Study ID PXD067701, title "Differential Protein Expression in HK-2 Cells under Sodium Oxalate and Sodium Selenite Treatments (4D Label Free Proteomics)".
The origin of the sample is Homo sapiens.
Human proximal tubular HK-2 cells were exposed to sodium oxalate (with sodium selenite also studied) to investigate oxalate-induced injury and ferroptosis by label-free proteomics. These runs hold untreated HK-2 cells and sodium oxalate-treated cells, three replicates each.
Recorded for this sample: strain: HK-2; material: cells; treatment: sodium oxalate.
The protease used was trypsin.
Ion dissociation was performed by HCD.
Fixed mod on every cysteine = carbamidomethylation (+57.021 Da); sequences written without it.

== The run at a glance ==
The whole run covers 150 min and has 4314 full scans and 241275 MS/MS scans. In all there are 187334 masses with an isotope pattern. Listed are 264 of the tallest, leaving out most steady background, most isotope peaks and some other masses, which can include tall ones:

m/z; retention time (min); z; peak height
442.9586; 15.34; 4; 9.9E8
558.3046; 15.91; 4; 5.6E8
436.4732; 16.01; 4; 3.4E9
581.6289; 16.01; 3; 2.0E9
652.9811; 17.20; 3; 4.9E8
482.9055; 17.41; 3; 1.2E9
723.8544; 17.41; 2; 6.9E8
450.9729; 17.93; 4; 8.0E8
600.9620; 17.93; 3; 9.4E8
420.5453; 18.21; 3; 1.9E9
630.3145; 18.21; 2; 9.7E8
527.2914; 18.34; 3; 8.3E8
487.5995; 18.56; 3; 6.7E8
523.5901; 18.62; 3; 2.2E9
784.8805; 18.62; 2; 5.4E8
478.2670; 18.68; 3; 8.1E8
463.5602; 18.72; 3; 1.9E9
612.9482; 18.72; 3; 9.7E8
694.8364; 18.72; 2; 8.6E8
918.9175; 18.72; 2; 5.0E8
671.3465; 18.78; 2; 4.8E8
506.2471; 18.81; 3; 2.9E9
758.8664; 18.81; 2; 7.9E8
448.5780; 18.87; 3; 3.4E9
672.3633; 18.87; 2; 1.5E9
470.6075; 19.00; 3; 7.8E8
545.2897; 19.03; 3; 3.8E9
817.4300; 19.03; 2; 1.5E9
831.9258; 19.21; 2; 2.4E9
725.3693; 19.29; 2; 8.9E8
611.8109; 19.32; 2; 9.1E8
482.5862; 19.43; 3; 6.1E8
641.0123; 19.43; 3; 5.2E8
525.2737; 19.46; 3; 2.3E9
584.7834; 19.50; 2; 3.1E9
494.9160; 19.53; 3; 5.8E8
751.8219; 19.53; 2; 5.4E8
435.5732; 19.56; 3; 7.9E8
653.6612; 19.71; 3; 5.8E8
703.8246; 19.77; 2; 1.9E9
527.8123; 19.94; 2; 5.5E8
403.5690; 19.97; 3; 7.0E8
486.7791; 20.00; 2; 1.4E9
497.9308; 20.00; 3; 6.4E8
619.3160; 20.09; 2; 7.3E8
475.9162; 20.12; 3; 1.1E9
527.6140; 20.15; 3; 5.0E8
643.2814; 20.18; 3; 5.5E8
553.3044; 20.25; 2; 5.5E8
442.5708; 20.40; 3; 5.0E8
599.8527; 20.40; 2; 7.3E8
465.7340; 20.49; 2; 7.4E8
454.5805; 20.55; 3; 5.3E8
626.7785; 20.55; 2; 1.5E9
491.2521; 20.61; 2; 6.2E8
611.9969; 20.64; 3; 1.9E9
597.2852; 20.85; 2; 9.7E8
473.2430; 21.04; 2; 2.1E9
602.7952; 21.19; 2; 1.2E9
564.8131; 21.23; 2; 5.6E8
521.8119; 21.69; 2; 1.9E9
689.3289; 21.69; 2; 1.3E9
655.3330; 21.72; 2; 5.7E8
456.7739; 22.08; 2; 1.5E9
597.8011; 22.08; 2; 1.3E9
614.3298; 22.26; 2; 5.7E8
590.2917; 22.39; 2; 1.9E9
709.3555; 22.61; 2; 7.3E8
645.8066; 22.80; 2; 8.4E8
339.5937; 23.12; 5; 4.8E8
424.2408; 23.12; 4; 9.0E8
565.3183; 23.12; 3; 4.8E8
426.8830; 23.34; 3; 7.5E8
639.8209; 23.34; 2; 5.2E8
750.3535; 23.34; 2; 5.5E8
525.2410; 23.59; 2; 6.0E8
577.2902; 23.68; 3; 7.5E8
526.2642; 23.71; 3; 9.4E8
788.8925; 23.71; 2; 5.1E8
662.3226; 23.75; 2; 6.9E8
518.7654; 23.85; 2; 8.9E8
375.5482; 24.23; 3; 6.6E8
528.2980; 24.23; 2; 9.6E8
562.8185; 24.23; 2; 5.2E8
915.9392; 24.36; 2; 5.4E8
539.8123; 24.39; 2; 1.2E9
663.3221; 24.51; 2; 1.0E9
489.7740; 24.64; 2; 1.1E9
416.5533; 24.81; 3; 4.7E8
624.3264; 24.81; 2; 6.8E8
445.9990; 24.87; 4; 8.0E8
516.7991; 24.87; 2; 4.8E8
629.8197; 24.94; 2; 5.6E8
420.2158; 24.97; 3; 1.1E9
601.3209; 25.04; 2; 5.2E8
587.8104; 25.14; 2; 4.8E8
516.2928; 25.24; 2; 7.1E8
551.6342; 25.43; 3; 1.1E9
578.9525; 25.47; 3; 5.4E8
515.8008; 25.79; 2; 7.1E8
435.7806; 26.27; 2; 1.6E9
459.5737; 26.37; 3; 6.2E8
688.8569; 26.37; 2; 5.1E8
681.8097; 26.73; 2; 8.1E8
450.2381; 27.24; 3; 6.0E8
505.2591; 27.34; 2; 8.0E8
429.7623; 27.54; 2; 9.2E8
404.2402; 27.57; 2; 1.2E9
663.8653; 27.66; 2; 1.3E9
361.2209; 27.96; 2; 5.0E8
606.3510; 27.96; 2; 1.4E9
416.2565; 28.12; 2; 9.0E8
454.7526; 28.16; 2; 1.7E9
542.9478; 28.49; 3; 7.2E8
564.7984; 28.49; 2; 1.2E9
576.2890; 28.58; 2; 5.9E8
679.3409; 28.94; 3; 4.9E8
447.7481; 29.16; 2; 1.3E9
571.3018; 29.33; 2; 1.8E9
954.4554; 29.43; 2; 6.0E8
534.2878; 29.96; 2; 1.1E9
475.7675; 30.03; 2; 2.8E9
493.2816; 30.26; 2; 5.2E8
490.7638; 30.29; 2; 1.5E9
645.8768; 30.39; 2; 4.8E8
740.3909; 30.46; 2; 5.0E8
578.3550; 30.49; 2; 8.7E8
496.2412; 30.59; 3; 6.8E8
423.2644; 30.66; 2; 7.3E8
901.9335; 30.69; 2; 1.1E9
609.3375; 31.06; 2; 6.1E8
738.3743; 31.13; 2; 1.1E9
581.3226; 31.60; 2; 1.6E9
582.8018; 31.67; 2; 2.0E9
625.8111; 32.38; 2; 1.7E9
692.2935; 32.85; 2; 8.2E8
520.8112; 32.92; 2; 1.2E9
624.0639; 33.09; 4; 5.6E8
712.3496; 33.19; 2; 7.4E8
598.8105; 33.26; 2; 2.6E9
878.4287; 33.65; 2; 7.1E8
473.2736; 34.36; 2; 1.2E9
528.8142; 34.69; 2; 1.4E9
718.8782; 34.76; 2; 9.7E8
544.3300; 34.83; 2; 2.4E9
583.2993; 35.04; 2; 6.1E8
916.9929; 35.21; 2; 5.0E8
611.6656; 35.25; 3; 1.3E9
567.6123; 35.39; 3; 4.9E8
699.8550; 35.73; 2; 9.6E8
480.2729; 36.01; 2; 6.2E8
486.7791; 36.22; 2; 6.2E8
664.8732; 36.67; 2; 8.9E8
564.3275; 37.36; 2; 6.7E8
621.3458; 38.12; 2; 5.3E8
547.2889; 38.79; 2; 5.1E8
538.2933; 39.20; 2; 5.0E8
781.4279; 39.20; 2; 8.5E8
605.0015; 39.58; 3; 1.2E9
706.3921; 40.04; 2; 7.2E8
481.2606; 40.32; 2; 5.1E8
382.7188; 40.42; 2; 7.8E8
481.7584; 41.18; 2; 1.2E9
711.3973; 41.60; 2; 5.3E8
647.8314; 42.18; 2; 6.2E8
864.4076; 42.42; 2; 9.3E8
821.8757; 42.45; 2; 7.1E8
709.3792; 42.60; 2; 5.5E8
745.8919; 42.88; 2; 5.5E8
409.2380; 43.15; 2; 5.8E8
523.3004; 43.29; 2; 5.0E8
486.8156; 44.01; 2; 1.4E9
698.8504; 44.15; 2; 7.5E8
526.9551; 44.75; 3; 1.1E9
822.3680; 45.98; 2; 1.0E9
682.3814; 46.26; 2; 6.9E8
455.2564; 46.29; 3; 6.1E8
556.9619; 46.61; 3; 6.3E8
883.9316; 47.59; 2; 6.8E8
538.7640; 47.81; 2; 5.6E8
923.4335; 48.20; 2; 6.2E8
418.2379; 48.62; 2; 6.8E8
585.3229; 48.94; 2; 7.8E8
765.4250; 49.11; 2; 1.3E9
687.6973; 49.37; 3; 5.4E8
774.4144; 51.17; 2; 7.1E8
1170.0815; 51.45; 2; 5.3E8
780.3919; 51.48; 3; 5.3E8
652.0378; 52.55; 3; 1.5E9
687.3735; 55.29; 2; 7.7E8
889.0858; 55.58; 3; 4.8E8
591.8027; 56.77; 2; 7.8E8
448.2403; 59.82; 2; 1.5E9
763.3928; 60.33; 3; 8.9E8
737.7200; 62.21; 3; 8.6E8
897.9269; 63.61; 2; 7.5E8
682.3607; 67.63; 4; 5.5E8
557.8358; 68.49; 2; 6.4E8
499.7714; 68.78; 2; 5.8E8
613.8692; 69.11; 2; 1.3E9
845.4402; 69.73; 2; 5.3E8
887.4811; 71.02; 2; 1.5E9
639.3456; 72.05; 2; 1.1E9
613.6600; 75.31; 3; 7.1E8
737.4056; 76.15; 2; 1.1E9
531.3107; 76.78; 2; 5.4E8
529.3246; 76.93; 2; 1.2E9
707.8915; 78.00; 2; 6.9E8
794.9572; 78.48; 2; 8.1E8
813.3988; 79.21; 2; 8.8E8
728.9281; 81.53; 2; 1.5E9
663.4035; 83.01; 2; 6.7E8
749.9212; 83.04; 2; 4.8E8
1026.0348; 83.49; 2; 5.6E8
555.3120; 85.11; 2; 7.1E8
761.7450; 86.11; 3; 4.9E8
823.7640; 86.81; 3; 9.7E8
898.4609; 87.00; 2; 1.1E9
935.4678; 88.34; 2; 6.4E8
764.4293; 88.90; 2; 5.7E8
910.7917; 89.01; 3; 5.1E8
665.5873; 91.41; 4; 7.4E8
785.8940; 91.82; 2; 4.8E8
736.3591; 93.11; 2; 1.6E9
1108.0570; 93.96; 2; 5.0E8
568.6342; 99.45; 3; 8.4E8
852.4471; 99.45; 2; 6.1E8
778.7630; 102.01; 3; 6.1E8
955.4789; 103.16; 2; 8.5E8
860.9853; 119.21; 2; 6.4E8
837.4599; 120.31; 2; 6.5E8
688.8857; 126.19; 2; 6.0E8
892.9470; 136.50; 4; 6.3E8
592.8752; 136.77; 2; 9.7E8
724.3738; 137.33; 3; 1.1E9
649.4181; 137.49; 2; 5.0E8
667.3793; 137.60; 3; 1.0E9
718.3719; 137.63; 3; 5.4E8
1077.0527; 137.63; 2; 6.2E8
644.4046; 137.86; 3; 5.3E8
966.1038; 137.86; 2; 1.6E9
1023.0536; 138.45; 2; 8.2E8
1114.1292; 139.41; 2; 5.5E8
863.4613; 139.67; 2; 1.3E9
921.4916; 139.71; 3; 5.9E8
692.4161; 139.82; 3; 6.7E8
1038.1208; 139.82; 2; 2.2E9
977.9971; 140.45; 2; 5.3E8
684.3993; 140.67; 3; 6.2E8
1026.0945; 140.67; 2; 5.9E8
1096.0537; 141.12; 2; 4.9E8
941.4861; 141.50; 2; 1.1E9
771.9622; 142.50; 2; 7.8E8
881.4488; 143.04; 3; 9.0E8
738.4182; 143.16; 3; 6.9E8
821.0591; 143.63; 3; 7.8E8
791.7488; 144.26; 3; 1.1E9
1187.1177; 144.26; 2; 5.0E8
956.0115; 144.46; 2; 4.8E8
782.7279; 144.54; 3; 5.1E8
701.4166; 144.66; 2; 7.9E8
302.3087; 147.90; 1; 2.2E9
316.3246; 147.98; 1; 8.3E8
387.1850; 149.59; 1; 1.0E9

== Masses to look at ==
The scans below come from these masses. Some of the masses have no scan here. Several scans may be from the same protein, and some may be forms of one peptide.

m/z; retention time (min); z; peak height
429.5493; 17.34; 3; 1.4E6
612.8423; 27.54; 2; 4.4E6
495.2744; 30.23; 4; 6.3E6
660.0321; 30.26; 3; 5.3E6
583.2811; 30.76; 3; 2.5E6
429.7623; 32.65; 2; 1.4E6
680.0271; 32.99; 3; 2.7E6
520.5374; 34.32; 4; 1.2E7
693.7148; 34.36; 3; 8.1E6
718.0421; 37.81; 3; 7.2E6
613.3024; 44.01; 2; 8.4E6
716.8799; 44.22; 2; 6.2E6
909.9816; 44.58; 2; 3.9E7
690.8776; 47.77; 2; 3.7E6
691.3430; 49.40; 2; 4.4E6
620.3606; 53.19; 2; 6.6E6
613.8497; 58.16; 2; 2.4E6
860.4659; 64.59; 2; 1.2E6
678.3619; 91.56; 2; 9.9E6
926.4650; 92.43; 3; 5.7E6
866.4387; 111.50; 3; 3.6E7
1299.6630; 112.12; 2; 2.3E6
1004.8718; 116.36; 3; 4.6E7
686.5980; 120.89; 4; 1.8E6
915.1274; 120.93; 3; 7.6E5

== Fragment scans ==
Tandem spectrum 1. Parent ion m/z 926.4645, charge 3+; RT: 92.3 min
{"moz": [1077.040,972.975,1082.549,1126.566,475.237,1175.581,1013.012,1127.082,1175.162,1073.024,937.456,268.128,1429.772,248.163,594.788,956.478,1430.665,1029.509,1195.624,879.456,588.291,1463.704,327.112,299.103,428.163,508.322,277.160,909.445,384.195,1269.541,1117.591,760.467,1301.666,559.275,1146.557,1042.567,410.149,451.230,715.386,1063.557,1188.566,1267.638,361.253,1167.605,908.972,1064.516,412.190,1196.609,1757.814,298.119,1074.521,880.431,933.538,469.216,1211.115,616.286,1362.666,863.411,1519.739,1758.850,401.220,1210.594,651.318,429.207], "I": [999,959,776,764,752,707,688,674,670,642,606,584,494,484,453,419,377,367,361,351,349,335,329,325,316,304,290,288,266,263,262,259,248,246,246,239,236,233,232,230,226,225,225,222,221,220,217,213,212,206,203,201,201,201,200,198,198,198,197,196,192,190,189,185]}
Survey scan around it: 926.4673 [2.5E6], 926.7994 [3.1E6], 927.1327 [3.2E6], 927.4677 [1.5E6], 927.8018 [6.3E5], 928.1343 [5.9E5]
Proposed sequence: GNSGLGFSIAGGTDNPHIGDDSSIFITK (prob. 90%)
Protein: Disks large homolog 1 (DLG1, Q12959)
What each peak is: y2 at 248.163 | b4-H2O at 298.119 | b4-NH3 at 299.103 | b5-NH3 at 412.190 | b5 at 429.207 | y4 at 508.322 | y16++ at 880.431 | y18++ at 937.456 | y19++ at 972.975 | y20++ at 1029.509 | y10-H2O at 1064.516 | y21++ at 1073.024 | y10 at 1082.549 | y22++ at 1146.557 | y11 at 1195.624

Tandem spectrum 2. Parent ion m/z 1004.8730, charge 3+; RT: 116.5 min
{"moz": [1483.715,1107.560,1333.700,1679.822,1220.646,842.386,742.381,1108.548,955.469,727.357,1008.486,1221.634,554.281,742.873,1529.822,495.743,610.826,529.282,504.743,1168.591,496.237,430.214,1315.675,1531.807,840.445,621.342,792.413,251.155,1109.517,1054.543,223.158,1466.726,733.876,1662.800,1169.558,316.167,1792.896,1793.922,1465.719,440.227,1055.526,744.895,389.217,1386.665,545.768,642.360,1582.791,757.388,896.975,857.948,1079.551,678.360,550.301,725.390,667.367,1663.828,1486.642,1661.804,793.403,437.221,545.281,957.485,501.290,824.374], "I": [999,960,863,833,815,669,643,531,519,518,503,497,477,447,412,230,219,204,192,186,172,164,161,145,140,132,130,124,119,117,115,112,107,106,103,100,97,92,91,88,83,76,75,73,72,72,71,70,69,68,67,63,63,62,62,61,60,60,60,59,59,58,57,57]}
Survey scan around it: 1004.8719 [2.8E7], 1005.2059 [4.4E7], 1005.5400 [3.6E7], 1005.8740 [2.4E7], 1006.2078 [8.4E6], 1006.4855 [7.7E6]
Proposed sequence: FSQELLSNGELNHLPLKERM[+15.9949]VEIGSR (prob. 40%)
Protein: Nucleolar transcription factor 1 (UBTF, P17480), if the peptide is right
What each peak is: y10++ at 610.826 | y6-H2O at 642.360 | y11++ at 667.367 | b16++ at 896.975 | b20-NH3++ at 1168.591 | y10 at 1220.646 | y11 at 1333.700 | b14 at 1582.791 | b15-H2O at 1661.804 | b15-NH3 at 1662.800 | b15 at 1679.822 | b16 at 1792.896

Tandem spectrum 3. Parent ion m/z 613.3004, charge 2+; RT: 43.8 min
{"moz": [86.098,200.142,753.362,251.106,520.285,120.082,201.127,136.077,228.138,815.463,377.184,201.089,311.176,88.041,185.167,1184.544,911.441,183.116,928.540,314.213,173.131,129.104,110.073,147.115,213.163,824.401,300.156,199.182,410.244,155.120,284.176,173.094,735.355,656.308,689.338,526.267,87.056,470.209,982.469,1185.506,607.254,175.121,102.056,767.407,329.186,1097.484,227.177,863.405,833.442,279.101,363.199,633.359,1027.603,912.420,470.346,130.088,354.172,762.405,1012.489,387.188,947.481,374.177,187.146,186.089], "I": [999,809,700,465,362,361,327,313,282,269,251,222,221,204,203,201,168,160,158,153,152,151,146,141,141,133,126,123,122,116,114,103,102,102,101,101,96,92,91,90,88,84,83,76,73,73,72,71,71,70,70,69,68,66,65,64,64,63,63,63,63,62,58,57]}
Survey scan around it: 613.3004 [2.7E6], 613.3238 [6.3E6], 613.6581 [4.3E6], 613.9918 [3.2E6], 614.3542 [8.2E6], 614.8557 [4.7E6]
Proposed sequence: DYNAEIPFEK (prob. 90%)
Protein: Cell division cycle 5-like protein (CDC5L, Q99459)
What each peak is: imm L/I at 86.098 | imm N at 87.056 | a1 at 88.041 | imm E at 102.056 | imm F at 120.082 | y1-H2O at 129.104 | y1-NH3 at 130.088 | imm Y at 136.077 | y1 at 147.115 | a2 at 251.106 | b2 at 279.101 | y4 at 520.285 | y5 at 633.359 | y6 at 762.405 | y7 at 833.442 | y8 at 947.481

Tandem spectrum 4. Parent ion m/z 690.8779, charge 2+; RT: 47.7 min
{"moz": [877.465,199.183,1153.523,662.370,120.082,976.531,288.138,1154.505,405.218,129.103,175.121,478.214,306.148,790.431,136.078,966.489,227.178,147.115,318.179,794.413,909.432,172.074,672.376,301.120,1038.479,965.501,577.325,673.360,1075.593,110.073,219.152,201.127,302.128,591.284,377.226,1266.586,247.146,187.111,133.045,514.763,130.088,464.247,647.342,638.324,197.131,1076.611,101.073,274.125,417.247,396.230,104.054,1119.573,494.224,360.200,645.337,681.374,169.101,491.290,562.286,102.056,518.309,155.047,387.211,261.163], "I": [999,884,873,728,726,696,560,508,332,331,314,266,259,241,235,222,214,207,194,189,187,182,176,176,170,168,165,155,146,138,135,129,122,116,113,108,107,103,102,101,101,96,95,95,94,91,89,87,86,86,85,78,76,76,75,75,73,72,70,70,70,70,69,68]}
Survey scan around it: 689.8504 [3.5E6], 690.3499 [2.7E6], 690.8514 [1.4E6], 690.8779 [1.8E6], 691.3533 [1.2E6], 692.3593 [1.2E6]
Proposed sequence: GTFVVSQPLNYR (prob. 99%)
Protein: 4-trimethylaminobutyraldehyde dehydrogenase (ALDH9A1, P49189)
What each peak is: imm Q at 101.073 | imm F at 120.082 | imm Y at 136.078 | y1 at 175.121 | b3-H2O at 288.138 | b3 at 306.148 | a4 at 377.226 | b4-H2O at 387.211 | b4 at 405.218 | y5-NH3 at 645.337 | y5 at 662.370 | y6 at 790.431 | y7 at 877.465 | y8 at 976.531 | y9 at 1075.593

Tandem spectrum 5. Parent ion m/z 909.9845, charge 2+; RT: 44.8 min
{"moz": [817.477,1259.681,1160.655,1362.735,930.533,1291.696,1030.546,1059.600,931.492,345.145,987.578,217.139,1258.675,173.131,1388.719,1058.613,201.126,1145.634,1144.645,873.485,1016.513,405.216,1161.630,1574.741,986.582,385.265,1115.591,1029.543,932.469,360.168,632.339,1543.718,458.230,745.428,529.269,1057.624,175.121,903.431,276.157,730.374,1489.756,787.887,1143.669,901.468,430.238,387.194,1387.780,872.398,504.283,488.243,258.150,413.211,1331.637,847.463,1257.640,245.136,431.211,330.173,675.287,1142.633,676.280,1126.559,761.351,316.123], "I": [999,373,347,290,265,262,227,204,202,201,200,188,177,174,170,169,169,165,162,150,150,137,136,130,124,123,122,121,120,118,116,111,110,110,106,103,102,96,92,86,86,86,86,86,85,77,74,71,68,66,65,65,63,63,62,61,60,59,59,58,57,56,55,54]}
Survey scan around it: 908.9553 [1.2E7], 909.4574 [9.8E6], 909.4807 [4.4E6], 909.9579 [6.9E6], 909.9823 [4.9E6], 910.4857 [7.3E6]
Proposed sequence: LSQ[+0.9840]TEDRQLRSSIER (prob. 85%)
Protein: Disks large homolog 1 (DLG1, Q12959)
What each peak is: a2 at 173.131 | y1 at 175.121 | b2 at 201.126 | b4-H2O at 413.211 | b4 at 431.211 | y4 at 504.283 | b6 at 675.287 | y6-NH3 at 730.374 | precursor-NH3++ at 901.468 | y9 at 1144.645 | y10 at 1259.681 | y11 at 1388.719 | y12 at 1489.756

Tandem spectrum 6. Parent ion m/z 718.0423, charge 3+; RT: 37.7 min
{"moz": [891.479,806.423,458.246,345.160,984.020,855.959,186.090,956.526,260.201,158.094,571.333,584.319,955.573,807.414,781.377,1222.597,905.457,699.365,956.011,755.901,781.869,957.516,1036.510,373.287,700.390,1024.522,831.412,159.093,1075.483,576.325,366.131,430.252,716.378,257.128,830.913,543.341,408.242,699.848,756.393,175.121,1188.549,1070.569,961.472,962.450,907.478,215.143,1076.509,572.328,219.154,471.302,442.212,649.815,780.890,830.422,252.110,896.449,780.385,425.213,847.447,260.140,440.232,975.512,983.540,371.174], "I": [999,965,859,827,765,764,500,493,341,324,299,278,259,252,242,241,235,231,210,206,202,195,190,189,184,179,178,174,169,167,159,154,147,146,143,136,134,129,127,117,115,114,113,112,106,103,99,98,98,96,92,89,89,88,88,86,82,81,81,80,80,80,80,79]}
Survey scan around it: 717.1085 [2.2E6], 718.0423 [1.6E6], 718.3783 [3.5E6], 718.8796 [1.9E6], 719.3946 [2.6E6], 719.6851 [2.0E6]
Proposed sequence: NAGQAVTIVAQYRPEEYSR (prob. 90%)
Protein: Disks large homolog 1 (DLG1, Q12959)
What each peak is: a2 at 158.094 | y1 at 175.121 | b2 at 186.090 | int(AGQ) at 257.128 | b4 at 371.174 | b5 at 442.212 | y10++ at 649.815 | y12++ at 755.901 | y13++ at 806.423 | y14-NH3++ at 847.447 | y14++ at 855.959 | y15++ at 891.479 | y17-NH3++ at 975.512 | y17++ at 984.020

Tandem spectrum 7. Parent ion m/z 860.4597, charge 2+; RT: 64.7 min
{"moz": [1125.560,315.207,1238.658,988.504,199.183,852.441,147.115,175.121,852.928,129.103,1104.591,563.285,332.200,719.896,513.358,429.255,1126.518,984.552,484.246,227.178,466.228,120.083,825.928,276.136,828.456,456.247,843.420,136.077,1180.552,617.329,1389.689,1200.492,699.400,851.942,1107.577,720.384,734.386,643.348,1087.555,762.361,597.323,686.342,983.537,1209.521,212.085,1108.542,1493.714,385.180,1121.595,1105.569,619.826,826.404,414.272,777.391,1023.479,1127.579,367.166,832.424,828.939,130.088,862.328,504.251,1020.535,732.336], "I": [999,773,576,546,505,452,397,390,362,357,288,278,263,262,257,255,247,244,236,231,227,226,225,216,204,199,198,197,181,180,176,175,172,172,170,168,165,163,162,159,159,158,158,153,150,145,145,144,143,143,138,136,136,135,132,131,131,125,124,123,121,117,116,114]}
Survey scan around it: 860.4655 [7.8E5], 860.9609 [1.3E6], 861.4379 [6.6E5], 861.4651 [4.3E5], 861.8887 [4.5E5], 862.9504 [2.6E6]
Proposed sequence: IIEEQSGSYIWVPAK (prob. 35%)
Protein: Disks large homolog 1 (DLG1, Q12959), if the peptide is right
What each peak is: y1-H2O at 129.103 | y1-NH3 at 130.088 | imm Y at 136.077 | y1 at 147.115 | a2 at 199.183 | b2 at 227.178 | y3 at 315.207 | y4 at 414.272 | b8-H2O at 826.404 | precursor-NH3++ at 851.942 | y9 at 1020.535 | y10 at 1107.577 | y13 at 1493.714

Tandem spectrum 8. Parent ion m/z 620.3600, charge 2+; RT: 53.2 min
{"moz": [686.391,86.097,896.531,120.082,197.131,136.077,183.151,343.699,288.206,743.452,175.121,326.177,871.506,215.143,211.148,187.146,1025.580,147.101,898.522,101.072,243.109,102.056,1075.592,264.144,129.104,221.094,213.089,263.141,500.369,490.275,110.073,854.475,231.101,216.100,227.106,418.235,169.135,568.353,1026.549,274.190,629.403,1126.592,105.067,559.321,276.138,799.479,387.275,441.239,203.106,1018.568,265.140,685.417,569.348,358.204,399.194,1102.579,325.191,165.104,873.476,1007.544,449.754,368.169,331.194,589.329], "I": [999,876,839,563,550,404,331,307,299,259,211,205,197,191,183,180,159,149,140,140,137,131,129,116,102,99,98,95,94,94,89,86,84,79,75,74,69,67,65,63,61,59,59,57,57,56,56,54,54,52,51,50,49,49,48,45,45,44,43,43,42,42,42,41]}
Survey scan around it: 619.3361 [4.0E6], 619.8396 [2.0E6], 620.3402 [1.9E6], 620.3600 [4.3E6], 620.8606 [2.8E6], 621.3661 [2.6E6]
Proposed sequence: ITEPIPVSDLR (prob. 99%)
Protein: Receptor-type tyrosine-protein phosphatase eta (PTPRJ, Q12913)
What each peak is: imm L/I at 86.097 | imm E at 102.056 | y1 at 175.121 | int(PI-CO) at 183.151 | a2 at 187.146 | b2-H2O at 197.131 | int(TE-CO) at 203.106 | int(PI) at 211.148 | int(TE-H2O) at 213.089 | b2 at 215.143 | int(EP) at 227.106 | int(TE) at 231.101 | y2 at 288.206 | b3-H2O at 326.177 | y6++ at 343.699 | int(PVSD) at 399.194 | b4 at 441.239 | y6 at 686.391 | y7 at 799.479 | y8 at 896.531 | y9 at 1025.580

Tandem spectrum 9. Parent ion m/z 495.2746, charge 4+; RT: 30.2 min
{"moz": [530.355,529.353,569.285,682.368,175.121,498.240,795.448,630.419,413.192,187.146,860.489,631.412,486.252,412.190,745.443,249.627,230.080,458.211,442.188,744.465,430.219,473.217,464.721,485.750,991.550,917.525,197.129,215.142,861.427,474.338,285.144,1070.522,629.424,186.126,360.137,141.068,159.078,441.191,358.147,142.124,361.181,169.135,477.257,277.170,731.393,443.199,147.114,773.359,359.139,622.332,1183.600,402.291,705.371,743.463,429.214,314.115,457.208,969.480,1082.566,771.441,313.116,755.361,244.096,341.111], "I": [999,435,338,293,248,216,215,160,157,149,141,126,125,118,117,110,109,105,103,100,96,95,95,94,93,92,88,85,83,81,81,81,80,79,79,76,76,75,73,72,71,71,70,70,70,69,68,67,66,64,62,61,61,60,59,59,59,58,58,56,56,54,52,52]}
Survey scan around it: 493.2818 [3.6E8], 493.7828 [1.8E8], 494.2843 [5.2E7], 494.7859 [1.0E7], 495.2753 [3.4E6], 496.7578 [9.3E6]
Proposed sequence: ITGFQTHTTPVLLAHGER (prob. 99%)
Protein: 26S proteasome non-ATPase regulatory subunit 2 (PSMD2, Q13200)
What each peak is: y1 at 175.121 | a2 at 187.146 | b2-H2O at 197.129 | b2 at 215.142 | y4++ at 249.627 | y5++ at 285.144 | y3 at 361.181 | y4 at 498.240 | y5 at 569.285 | y17+++ at 622.332 | y6 at 682.368 | y7 at 795.448 | b9-H2O at 969.480 | y9 at 991.550 | b11 at 1183.600

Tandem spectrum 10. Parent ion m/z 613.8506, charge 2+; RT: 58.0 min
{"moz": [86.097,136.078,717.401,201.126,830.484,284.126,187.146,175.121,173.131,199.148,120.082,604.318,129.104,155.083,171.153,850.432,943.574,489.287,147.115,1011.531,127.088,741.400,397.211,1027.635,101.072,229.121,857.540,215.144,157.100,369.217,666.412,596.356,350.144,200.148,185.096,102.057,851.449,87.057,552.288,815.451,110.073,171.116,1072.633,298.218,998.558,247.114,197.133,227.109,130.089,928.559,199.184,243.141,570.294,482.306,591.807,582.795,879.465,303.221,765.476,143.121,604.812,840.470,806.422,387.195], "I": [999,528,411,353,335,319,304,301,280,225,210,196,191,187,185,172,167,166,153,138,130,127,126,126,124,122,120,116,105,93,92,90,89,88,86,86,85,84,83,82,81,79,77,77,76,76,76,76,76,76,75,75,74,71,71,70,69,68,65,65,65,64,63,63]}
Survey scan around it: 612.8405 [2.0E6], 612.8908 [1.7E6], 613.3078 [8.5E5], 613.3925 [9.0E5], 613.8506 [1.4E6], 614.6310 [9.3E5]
Proposed sequence: GPELLLDSNIR (prob. 99%)
Protein: ER membrane protein complex subunit 3 (EMC3, Q9P0I2)
What each peak is: imm L/I at 86.097 | imm N at 87.057 | imm E at 102.057 | a2 at 127.088 | b2 at 155.083 | y1 at 175.121 | b3 at 284.126 | a4 at 369.217 | b4 at 397.211 | y4 at 489.287 | y5 at 604.318 | y6 at 717.401 | y7 at 830.484 | y8 at 943.574 | y9 at 1072.633

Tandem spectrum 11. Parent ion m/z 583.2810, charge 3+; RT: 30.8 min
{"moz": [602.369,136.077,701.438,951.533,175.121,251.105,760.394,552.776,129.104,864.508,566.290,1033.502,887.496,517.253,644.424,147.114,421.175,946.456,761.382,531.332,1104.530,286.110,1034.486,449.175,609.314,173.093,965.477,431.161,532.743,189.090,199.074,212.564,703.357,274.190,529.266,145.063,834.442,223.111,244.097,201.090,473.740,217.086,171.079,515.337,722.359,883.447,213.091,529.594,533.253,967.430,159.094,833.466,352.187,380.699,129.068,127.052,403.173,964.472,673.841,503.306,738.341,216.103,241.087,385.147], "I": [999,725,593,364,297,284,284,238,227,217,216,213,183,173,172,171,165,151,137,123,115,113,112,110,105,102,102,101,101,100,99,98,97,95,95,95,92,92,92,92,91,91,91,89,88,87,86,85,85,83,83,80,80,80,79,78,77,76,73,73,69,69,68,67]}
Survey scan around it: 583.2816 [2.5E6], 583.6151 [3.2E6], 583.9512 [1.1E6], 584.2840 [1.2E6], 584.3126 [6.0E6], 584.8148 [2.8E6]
Proposed sequence: GSQEELASWGHEYVR (prob. 99%)
Protein: 26S proteasome non-ATPase regulatory subunit 2 (PSMD2, Q13200)
What each peak is: b2-H2O at 127.052 | imm Y at 136.077 | b2 at 145.063 | imm W at 159.094 | y1 at 175.121 | y2 at 274.190 | y5++ at 352.187 | y6++ at 380.699 | y7++ at 473.740 | y8++ at 517.253 | y9++ at 552.776 | y4 at 566.290 | y10++ at 609.314 | y11++ at 673.841 | y5 at 703.357 | y12++ at 738.341 | y6 at 760.394 | y7 at 946.456 | y8 at 1033.502 | y9 at 1104.530

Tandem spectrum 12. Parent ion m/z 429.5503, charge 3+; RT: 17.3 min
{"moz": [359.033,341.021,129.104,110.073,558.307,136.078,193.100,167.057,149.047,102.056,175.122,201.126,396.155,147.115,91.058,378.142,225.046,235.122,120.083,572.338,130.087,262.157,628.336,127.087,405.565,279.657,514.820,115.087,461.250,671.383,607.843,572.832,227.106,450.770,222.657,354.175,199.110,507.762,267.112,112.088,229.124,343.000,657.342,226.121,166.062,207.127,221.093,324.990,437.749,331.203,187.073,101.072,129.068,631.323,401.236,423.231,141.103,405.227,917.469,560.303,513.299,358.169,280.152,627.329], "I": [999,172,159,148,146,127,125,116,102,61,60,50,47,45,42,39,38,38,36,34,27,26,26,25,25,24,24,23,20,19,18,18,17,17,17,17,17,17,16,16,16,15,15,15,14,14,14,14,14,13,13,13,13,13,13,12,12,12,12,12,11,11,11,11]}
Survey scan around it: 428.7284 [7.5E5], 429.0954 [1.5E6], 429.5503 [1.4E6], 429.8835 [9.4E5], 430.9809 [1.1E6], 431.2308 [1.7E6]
Proposed sequence: GYEEHIPGQTR (prob. 55%)
Protein: Clustered mitochondria protein homolog (CLUH, O75153), if the peptide is right
What each peak is: imm Q at 101.072 | imm E at 102.056 | imm H at 110.073 | imm R-NH3 at 112.088 | imm Y at 136.078 | y1 at 175.122 | a2 at 193.100 | b2 at 221.093 | y5++ at 279.657 | int(EEH-H2O) at 378.142 | int(EEH) at 396.155 | int(HIPG) at 405.227 | y4 at 461.250 | y5 at 558.307 | y6 at 671.383

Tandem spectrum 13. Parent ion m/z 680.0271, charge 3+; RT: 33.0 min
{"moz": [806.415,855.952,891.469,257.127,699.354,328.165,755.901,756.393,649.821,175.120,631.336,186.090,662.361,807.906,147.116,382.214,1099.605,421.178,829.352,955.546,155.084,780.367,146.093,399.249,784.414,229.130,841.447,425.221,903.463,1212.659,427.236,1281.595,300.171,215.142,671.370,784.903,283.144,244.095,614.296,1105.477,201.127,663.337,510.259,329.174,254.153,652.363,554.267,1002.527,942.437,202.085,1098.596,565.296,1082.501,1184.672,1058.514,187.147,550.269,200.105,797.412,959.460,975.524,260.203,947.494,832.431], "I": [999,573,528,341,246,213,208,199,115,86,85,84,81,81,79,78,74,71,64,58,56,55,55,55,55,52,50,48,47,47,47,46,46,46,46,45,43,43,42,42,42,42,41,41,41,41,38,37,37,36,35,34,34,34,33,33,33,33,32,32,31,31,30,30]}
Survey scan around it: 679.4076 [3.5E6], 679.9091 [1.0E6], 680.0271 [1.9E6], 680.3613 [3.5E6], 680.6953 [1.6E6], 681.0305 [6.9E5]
Relative to scan 6, the neutral mass is about 114.05 Da lighter. Shared peaks include that scan's y1, y10++, y12++, y13++, y14++ and y15++. Moved by the same mass: scan 6's b4 to 257.127 (b3 here), b5 to 328.165 (b4 here).
Proposed sequence: AGQAVTIVAQYRPEEYSR (prob. 99%)
Protein: Disks large homolog 1 (DLG1, Q12959)
What each peak is: y1 at 175.120 | int(GQ) at 186.090 | int(TI-CO) at 187.147 | int(QA) at 200.105 | int(VT) at 201.127 | int(TI) at 215.142 | a3 at 229.130 | b3 at 257.127 | a4 at 300.171 | b4 at 328.165 | y3 at 425.221 | b5 at 427.236 | b6-H2O at 510.259 | y8++ at 550.269 | y4 at 554.267 | y9++ at 614.296 | y10++ at 649.821 | y11++ at 699.354 | y12++ at 755.901 | y6 at 780.367 | y13-H2O++ at 797.412 | y13++ at 806.415 | y14++ at 855.952 | y15++ at 891.469 | y8-NH3 at 1082.501 | y10-NH3 at 1281.595

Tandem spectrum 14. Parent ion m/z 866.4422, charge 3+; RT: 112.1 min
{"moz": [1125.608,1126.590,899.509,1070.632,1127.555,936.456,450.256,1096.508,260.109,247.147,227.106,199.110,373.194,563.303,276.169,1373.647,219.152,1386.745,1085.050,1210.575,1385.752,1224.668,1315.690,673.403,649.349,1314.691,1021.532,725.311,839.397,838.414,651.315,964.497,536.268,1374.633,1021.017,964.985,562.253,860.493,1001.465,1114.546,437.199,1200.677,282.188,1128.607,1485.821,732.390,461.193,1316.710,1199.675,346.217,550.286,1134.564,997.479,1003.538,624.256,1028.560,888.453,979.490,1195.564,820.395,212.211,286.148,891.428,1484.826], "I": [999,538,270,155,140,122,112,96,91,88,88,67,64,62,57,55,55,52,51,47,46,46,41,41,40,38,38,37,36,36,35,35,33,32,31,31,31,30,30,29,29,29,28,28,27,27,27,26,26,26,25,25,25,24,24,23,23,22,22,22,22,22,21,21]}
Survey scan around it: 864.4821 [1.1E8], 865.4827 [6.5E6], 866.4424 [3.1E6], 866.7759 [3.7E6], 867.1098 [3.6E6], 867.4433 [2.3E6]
Proposed sequence: VCLYLTSCVNYVPEPENSALLR (prob. 90%)
Protein: 26S proteasome non-ATPase regulatory subunit 2 (PSMD2, Q13200)
What each peak is: int(PE-CO) at 199.110 | int(PE) at 227.106 | b2 at 260.109 | b3 at 373.194 | y8++ at 450.256 | b4 at 536.268 | y10++ at 563.303 | b5 at 649.349 | y6 at 673.403 | b6-H2O at 732.390 | y8 at 899.509 | b8 at 997.479 | y9 at 1028.560 | b9 at 1096.508 | y10 at 1125.608 | b10 at 1210.575 | y11 at 1224.668 | b11 at 1373.647

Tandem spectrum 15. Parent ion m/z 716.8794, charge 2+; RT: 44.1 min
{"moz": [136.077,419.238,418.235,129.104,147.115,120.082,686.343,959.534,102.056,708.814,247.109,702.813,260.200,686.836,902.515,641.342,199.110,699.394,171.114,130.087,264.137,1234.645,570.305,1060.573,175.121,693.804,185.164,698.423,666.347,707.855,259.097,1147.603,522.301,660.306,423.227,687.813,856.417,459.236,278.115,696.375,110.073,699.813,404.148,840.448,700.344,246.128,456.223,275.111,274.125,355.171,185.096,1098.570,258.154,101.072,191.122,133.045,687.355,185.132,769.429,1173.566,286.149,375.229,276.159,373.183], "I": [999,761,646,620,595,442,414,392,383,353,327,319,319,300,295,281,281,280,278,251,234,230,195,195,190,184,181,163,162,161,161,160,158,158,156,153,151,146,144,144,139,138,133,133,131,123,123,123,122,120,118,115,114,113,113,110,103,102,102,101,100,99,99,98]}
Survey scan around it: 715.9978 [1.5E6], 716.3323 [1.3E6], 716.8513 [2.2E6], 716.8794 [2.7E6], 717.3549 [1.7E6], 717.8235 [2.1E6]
Proposed sequence: TPSSTGPSPVFDIK (prob. 99%)
Protein: Receptor-type tyrosine-protein phosphatase eta (PTPRJ, Q12913)
What each peak is: imm F at 120.082 | y1-H2O at 129.104 | y1-NH3 at 130.087 | y1 at 147.115 | a2 at 171.114 | b2 at 199.110 | y2 at 260.200 | b3 at 286.149 | b4-H2O at 355.171 | b4 at 373.183 | y3 at 375.229 | y4 at 522.301 | y13++ at 666.347 | y8 at 902.515 | y9 at 959.534 | y10 at 1060.573 | y11 at 1147.603 | b12 at 1173.566 | y12 at 1234.645

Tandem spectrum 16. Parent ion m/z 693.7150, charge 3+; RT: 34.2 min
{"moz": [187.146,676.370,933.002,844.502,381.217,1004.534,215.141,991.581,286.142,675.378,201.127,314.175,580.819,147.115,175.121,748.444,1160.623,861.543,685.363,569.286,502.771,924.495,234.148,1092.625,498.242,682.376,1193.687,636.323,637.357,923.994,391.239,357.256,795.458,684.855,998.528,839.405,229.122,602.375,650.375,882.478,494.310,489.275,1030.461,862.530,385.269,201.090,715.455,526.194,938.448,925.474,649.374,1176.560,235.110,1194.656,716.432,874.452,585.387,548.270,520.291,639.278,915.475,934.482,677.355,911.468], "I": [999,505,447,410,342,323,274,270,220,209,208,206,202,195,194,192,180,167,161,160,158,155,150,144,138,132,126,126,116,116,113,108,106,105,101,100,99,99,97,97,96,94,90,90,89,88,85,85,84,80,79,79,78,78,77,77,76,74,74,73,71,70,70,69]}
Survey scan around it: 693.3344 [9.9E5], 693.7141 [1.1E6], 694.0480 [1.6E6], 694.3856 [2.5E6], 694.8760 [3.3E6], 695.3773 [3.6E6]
Against scan 9, this peptide measures about 101.05 Da heavier. Shared peaks include scan 9's y1, y4, y5, y6 and y7. Moved by the same mass: that scan's y9 to 1092.625 (y10 here).
Proposed sequence: TITGFQTHTTPVLLAHGER (prob. 99%)
Protein: 26S proteasome non-ATPase regulatory subunit 2 (PSMD2, Q13200)
What each peak is: y1 at 175.121 | a2 at 187.146 | b2 at 215.141 | y4 at 498.242 | b5 at 520.291 | y5 at 569.286 | y6 at 682.376 | y7 at 795.458 | y16++ at 882.478 | y17-H2O++ at 923.994 | y17-NH3++ at 924.495 | y17++ at 933.002 | y9 at 991.581 | y10 at 1092.625 | y11 at 1193.687

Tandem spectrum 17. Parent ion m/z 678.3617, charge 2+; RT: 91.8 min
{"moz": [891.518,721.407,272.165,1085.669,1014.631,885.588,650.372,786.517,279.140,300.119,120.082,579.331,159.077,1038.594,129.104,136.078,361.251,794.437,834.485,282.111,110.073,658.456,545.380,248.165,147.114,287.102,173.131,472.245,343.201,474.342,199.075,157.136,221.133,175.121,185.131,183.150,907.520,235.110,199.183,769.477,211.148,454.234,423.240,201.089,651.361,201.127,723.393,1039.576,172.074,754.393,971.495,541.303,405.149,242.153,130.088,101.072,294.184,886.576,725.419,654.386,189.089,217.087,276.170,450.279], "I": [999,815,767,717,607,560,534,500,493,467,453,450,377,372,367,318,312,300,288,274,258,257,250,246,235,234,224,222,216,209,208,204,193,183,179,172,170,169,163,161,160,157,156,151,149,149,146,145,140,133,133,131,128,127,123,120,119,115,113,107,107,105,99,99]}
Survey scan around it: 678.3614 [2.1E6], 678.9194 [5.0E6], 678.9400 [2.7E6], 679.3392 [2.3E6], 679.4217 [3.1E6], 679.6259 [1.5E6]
Proposed sequence: DTTFGLAAGVFTR (prob. 99%)
Protein: 4-trimethylaminobutyraldehyde dehydrogenase (ALDH9A1, P49189)
What each peak is: imm F at 120.082 | y1 at 175.121 | a2 at 189.089 | b2-H2O at 199.075 | b2 at 217.087 | int(GLA) at 242.153 | y2 at 276.170 | b3-H2O at 300.119 | y3 at 423.240 | y5 at 579.331 | y6 at 650.372 | y7 at 721.407 | y8 at 834.485 | y9 at 891.518 | y10 at 1038.594

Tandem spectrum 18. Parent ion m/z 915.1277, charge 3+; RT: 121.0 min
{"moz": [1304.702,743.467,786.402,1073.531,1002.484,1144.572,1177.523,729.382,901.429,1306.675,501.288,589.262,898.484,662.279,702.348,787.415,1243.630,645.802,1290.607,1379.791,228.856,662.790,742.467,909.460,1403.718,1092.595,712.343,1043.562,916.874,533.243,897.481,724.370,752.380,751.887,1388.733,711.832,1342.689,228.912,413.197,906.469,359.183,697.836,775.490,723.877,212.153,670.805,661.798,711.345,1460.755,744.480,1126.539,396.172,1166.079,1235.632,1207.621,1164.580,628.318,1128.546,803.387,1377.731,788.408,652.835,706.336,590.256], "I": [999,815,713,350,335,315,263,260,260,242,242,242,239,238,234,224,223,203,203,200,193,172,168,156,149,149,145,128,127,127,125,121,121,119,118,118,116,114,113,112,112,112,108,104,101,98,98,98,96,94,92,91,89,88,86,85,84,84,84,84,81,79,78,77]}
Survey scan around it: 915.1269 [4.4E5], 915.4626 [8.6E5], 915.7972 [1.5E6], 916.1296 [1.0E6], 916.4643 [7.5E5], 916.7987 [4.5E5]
Proposed sequence: QFHFTSWPDHGVPDTTDLLINFR (prob. 90%)
Protein: Receptor-type tyrosine-protein phosphatase eta (PTPRJ, Q12913)
What each peak is: b3-NH3 at 396.172 | b3 at 413.197 | y11++ at 652.835 | b11-H2O++ at 661.798 | b11-NH3++ at 662.279 | b11++ at 670.805 | y6 at 775.490 | y9 at 1092.595 | y20++ at 1166.079 | y10 at 1207.621 | y11 at 1304.702 | y13 at 1460.755

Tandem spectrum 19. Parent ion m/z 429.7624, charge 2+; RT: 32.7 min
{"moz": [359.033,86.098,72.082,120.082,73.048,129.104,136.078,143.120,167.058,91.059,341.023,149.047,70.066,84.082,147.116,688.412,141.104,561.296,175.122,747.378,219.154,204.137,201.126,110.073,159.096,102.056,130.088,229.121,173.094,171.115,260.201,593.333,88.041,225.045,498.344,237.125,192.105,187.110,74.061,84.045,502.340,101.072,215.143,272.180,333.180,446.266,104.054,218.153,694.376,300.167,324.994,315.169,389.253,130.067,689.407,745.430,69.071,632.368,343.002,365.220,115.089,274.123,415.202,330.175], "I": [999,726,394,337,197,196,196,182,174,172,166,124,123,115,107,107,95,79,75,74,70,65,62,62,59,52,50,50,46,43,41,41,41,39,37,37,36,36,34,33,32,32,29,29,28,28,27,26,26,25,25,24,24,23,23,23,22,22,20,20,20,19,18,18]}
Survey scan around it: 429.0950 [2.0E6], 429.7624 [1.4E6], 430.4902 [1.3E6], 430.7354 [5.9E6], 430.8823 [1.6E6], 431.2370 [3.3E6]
Proposed sequence: not identified

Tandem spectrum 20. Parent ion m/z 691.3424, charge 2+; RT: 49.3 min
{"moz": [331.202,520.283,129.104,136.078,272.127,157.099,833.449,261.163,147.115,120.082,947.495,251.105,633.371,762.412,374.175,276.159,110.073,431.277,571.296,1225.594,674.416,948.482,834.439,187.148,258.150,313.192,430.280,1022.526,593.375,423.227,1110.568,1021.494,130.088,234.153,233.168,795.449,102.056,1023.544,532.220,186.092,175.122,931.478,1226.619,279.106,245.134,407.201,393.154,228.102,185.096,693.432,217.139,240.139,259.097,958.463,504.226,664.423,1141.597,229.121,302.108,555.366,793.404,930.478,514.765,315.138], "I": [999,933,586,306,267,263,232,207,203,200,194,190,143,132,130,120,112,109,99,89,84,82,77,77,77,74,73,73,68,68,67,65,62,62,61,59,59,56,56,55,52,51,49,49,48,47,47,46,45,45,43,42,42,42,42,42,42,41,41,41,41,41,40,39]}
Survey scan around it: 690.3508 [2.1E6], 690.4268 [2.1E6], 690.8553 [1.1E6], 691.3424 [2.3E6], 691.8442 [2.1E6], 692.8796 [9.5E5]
Against scan 3, this peptide measures about 156.08 Da heavier. Shared peaks include that scan's y1, y4, y5, y6, y7 and y8.
Proposed sequence: GVDYNAEIPFEK (prob. 90%)
Protein: Cell division cycle 5-like protein (CDC5L, Q99459)
What each peak is: imm E at 102.056 | imm F at 120.082 | a2 at 129.104 | y1-NH3 at 130.088 | imm Y at 136.078 | y1 at 147.115 | b2 at 157.099 | y2-H2O at 258.150 | b3 at 272.127 | y2 at 276.159 | int(PFE) at 374.175 | y3 at 423.227 | y4 at 520.283 | y5 at 633.371 | y6 at 762.412 | y7 at 833.449 | y8 at 947.495 | y9 at 1110.568 | y10 at 1225.594

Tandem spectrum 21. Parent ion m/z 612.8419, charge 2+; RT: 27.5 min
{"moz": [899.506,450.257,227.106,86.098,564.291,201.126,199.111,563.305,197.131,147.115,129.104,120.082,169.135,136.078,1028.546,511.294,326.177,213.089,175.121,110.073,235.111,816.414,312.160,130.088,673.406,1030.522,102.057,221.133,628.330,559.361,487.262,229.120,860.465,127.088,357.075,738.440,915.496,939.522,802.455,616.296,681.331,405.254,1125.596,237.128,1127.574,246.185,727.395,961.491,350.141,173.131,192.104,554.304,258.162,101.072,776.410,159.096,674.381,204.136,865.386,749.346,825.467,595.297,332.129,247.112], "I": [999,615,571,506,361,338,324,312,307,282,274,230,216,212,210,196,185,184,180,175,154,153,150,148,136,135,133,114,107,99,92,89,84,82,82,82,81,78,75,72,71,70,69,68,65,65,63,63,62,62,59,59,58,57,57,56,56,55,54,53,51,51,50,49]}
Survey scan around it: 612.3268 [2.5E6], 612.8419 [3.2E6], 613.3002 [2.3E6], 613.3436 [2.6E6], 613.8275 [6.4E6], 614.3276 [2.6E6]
Relative to scan 14, this peptide measures about 1372.64 Da lighter. Shared peaks include that scan's y6, y8, y8++, y9, y10 and y10++.
Proposed sequence: VPEPENSALLR (prob. 99%)
Protein: 26S proteasome non-ATPase regulatory subunit 2 (PSMD2, Q13200)
What each peak is: imm L/I at 86.098 | imm E at 102.057 | a2 at 169.135 | y1 at 175.121 | b2 at 197.131 | b3 at 326.177 | y8++ at 450.257 | y10-H2O++ at 554.304 | y5 at 559.361 | y10++ at 563.305 | y6 at 673.406 | y7 at 802.455 | y8 at 899.506 | y9 at 1028.546 | y10 at 1125.596

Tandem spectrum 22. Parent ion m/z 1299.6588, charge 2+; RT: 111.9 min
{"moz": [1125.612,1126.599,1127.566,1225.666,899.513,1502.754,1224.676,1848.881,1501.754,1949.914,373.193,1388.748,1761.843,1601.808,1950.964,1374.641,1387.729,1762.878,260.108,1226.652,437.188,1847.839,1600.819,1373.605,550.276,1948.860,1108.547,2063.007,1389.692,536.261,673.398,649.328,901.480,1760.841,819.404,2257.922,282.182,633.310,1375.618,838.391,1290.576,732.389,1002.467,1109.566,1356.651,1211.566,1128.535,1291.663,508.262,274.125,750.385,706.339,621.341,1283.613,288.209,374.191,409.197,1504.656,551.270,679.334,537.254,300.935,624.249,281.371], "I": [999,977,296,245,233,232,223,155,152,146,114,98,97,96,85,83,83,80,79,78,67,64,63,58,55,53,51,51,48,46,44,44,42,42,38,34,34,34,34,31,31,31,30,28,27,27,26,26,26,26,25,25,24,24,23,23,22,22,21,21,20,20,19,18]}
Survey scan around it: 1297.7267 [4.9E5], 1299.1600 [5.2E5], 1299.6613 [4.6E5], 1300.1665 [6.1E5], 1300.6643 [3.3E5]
Relative to scan 14, the neutral mass is about 1.00 Da heavier. Shared peaks include that scan's b2, b3, b4, y6, y10 and y11. Shifted by that mass: scan 14's b10 to 1211.566.
Proposed sequence: VCLYLTSCVN[+0.9840]YVPEPENSALLR (prob. 98%)
Protein: 26S proteasome non-ATPase regulatory subunit 2 (PSMD2, Q13200)
What each peak is: b2 at 260.108 | int(CL) at 274.125 | b3 at 373.193 | int(CLY) at 437.188 | a4 at 508.262 | b4 at 536.261 | a5 at 621.341 | b5 at 649.328 | y6 at 673.398 | b6-H2O at 732.389 | b6 at 750.385 | b7-H2O at 819.404 | y10-NH3 at 1108.547 | y10 at 1125.612 | b10 at 1211.566 | y11 at 1224.676 | y12 at 1387.729 | y13 at 1502.754 | y14 at 1601.808 | y15 at 1761.843 | y16 at 1848.881 | y17 at 1949.914 | y18 at 2063.007

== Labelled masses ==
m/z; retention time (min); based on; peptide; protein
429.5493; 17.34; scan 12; GYEEHIPGQTR (uncertain); CLUH, if the peptide is right
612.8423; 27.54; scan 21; VPEPENSALLR; PSMD2
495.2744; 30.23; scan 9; ITGFQTHTTPVLLAHGER; PSMD2
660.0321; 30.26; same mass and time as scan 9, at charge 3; ITGFQTHTTPVLLAHGER; PSMD2
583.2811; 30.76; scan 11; GSQEELASWGHEYVR; PSMD2
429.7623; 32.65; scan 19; unassigned; -
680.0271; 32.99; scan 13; AGQAVTIVAQYRPEEYSR; DLG1
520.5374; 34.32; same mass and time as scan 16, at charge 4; TITGFQTHTTPVLLAHGER; PSMD2
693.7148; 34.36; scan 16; TITGFQTHTTPVLLAHGER; PSMD2
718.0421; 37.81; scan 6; NAGQAVTIVAQYRPEEYSR; DLG1
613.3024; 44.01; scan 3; DYNAEIPFEK; CDC5L
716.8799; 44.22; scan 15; TPSSTGPSPVFDIK; PTPRJ
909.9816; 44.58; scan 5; LSQ[+0.9840]TEDRQLRSSIER; DLG1
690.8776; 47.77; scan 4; GTFVVSQPLNYR; ALDH9A1
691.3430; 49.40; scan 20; GVDYNAEIPFEK; CDC5L
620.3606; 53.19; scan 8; ITEPIPVSDLR; PTPRJ
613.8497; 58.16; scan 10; GPELLLDSNIR; EMC3
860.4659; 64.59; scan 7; IIEEQSGSYIWVPAK (only a guess); DLG1, if the peptide is right
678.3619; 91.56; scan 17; DTTFGLAAGVFTR; ALDH9A1
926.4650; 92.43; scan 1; GNSGLGFSIAGGTDNPHIGDDSSIFITK; DLG1
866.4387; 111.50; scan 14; VCLYLTSCVNYVPEPENSALLR; PSMD2
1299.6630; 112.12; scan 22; VCLYLTSCVN[+0.9840]YVPEPENSALLR; PSMD2
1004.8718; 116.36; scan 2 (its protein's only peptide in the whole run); FSQELLSNGELNHLPLKERM[+15.9949]VEIGSR (only a guess); UBTF, if the peptide is right (rests on one peptide)
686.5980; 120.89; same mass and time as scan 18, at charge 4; QFHFTSWPDHGVPDTTDLLINFR; PTPRJ
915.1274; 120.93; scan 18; QFHFTSWPDHGVPDTTDLLINFR; PTPRJ

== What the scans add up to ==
- Scans 1, 5, 6 and 13: 4 peptides of Disks large homolog 1 (DLG1, Q12959). These scans cover residues 22-36, 230-257 and 534-552 of its 904 residues. Scan 7 may belong here too.
- Scans 3 and 20: 2 peptides of Cell division cycle 5-like protein (CDC5L, Q99459). These scans cover residues 207-218 of its 802 residues.
- Scans 4 and 17: 2 peptides of 4-trimethylaminobutyraldehyde dehydrogenase (ALDH9A1, P49189). These scans cover residues 4-15 and 414-426 of its 494 residues.
- Scans 8, 15 and 18: 3 peptides of Receptor-type tyrosine-protein phosphatase eta (PTPRJ, Q12913). These scans cover residues 113-126, 204-214 and 1197-1219 of its 1337 residues.
- Scans 9, 11, 14, 16, 21 and 22: 5 peptides of 26S proteasome non-ATPase regulatory subunit 2 (PSMD2, Q13200). These scans cover residues 146-160, 229-250 and 861-879 of its 908 residues.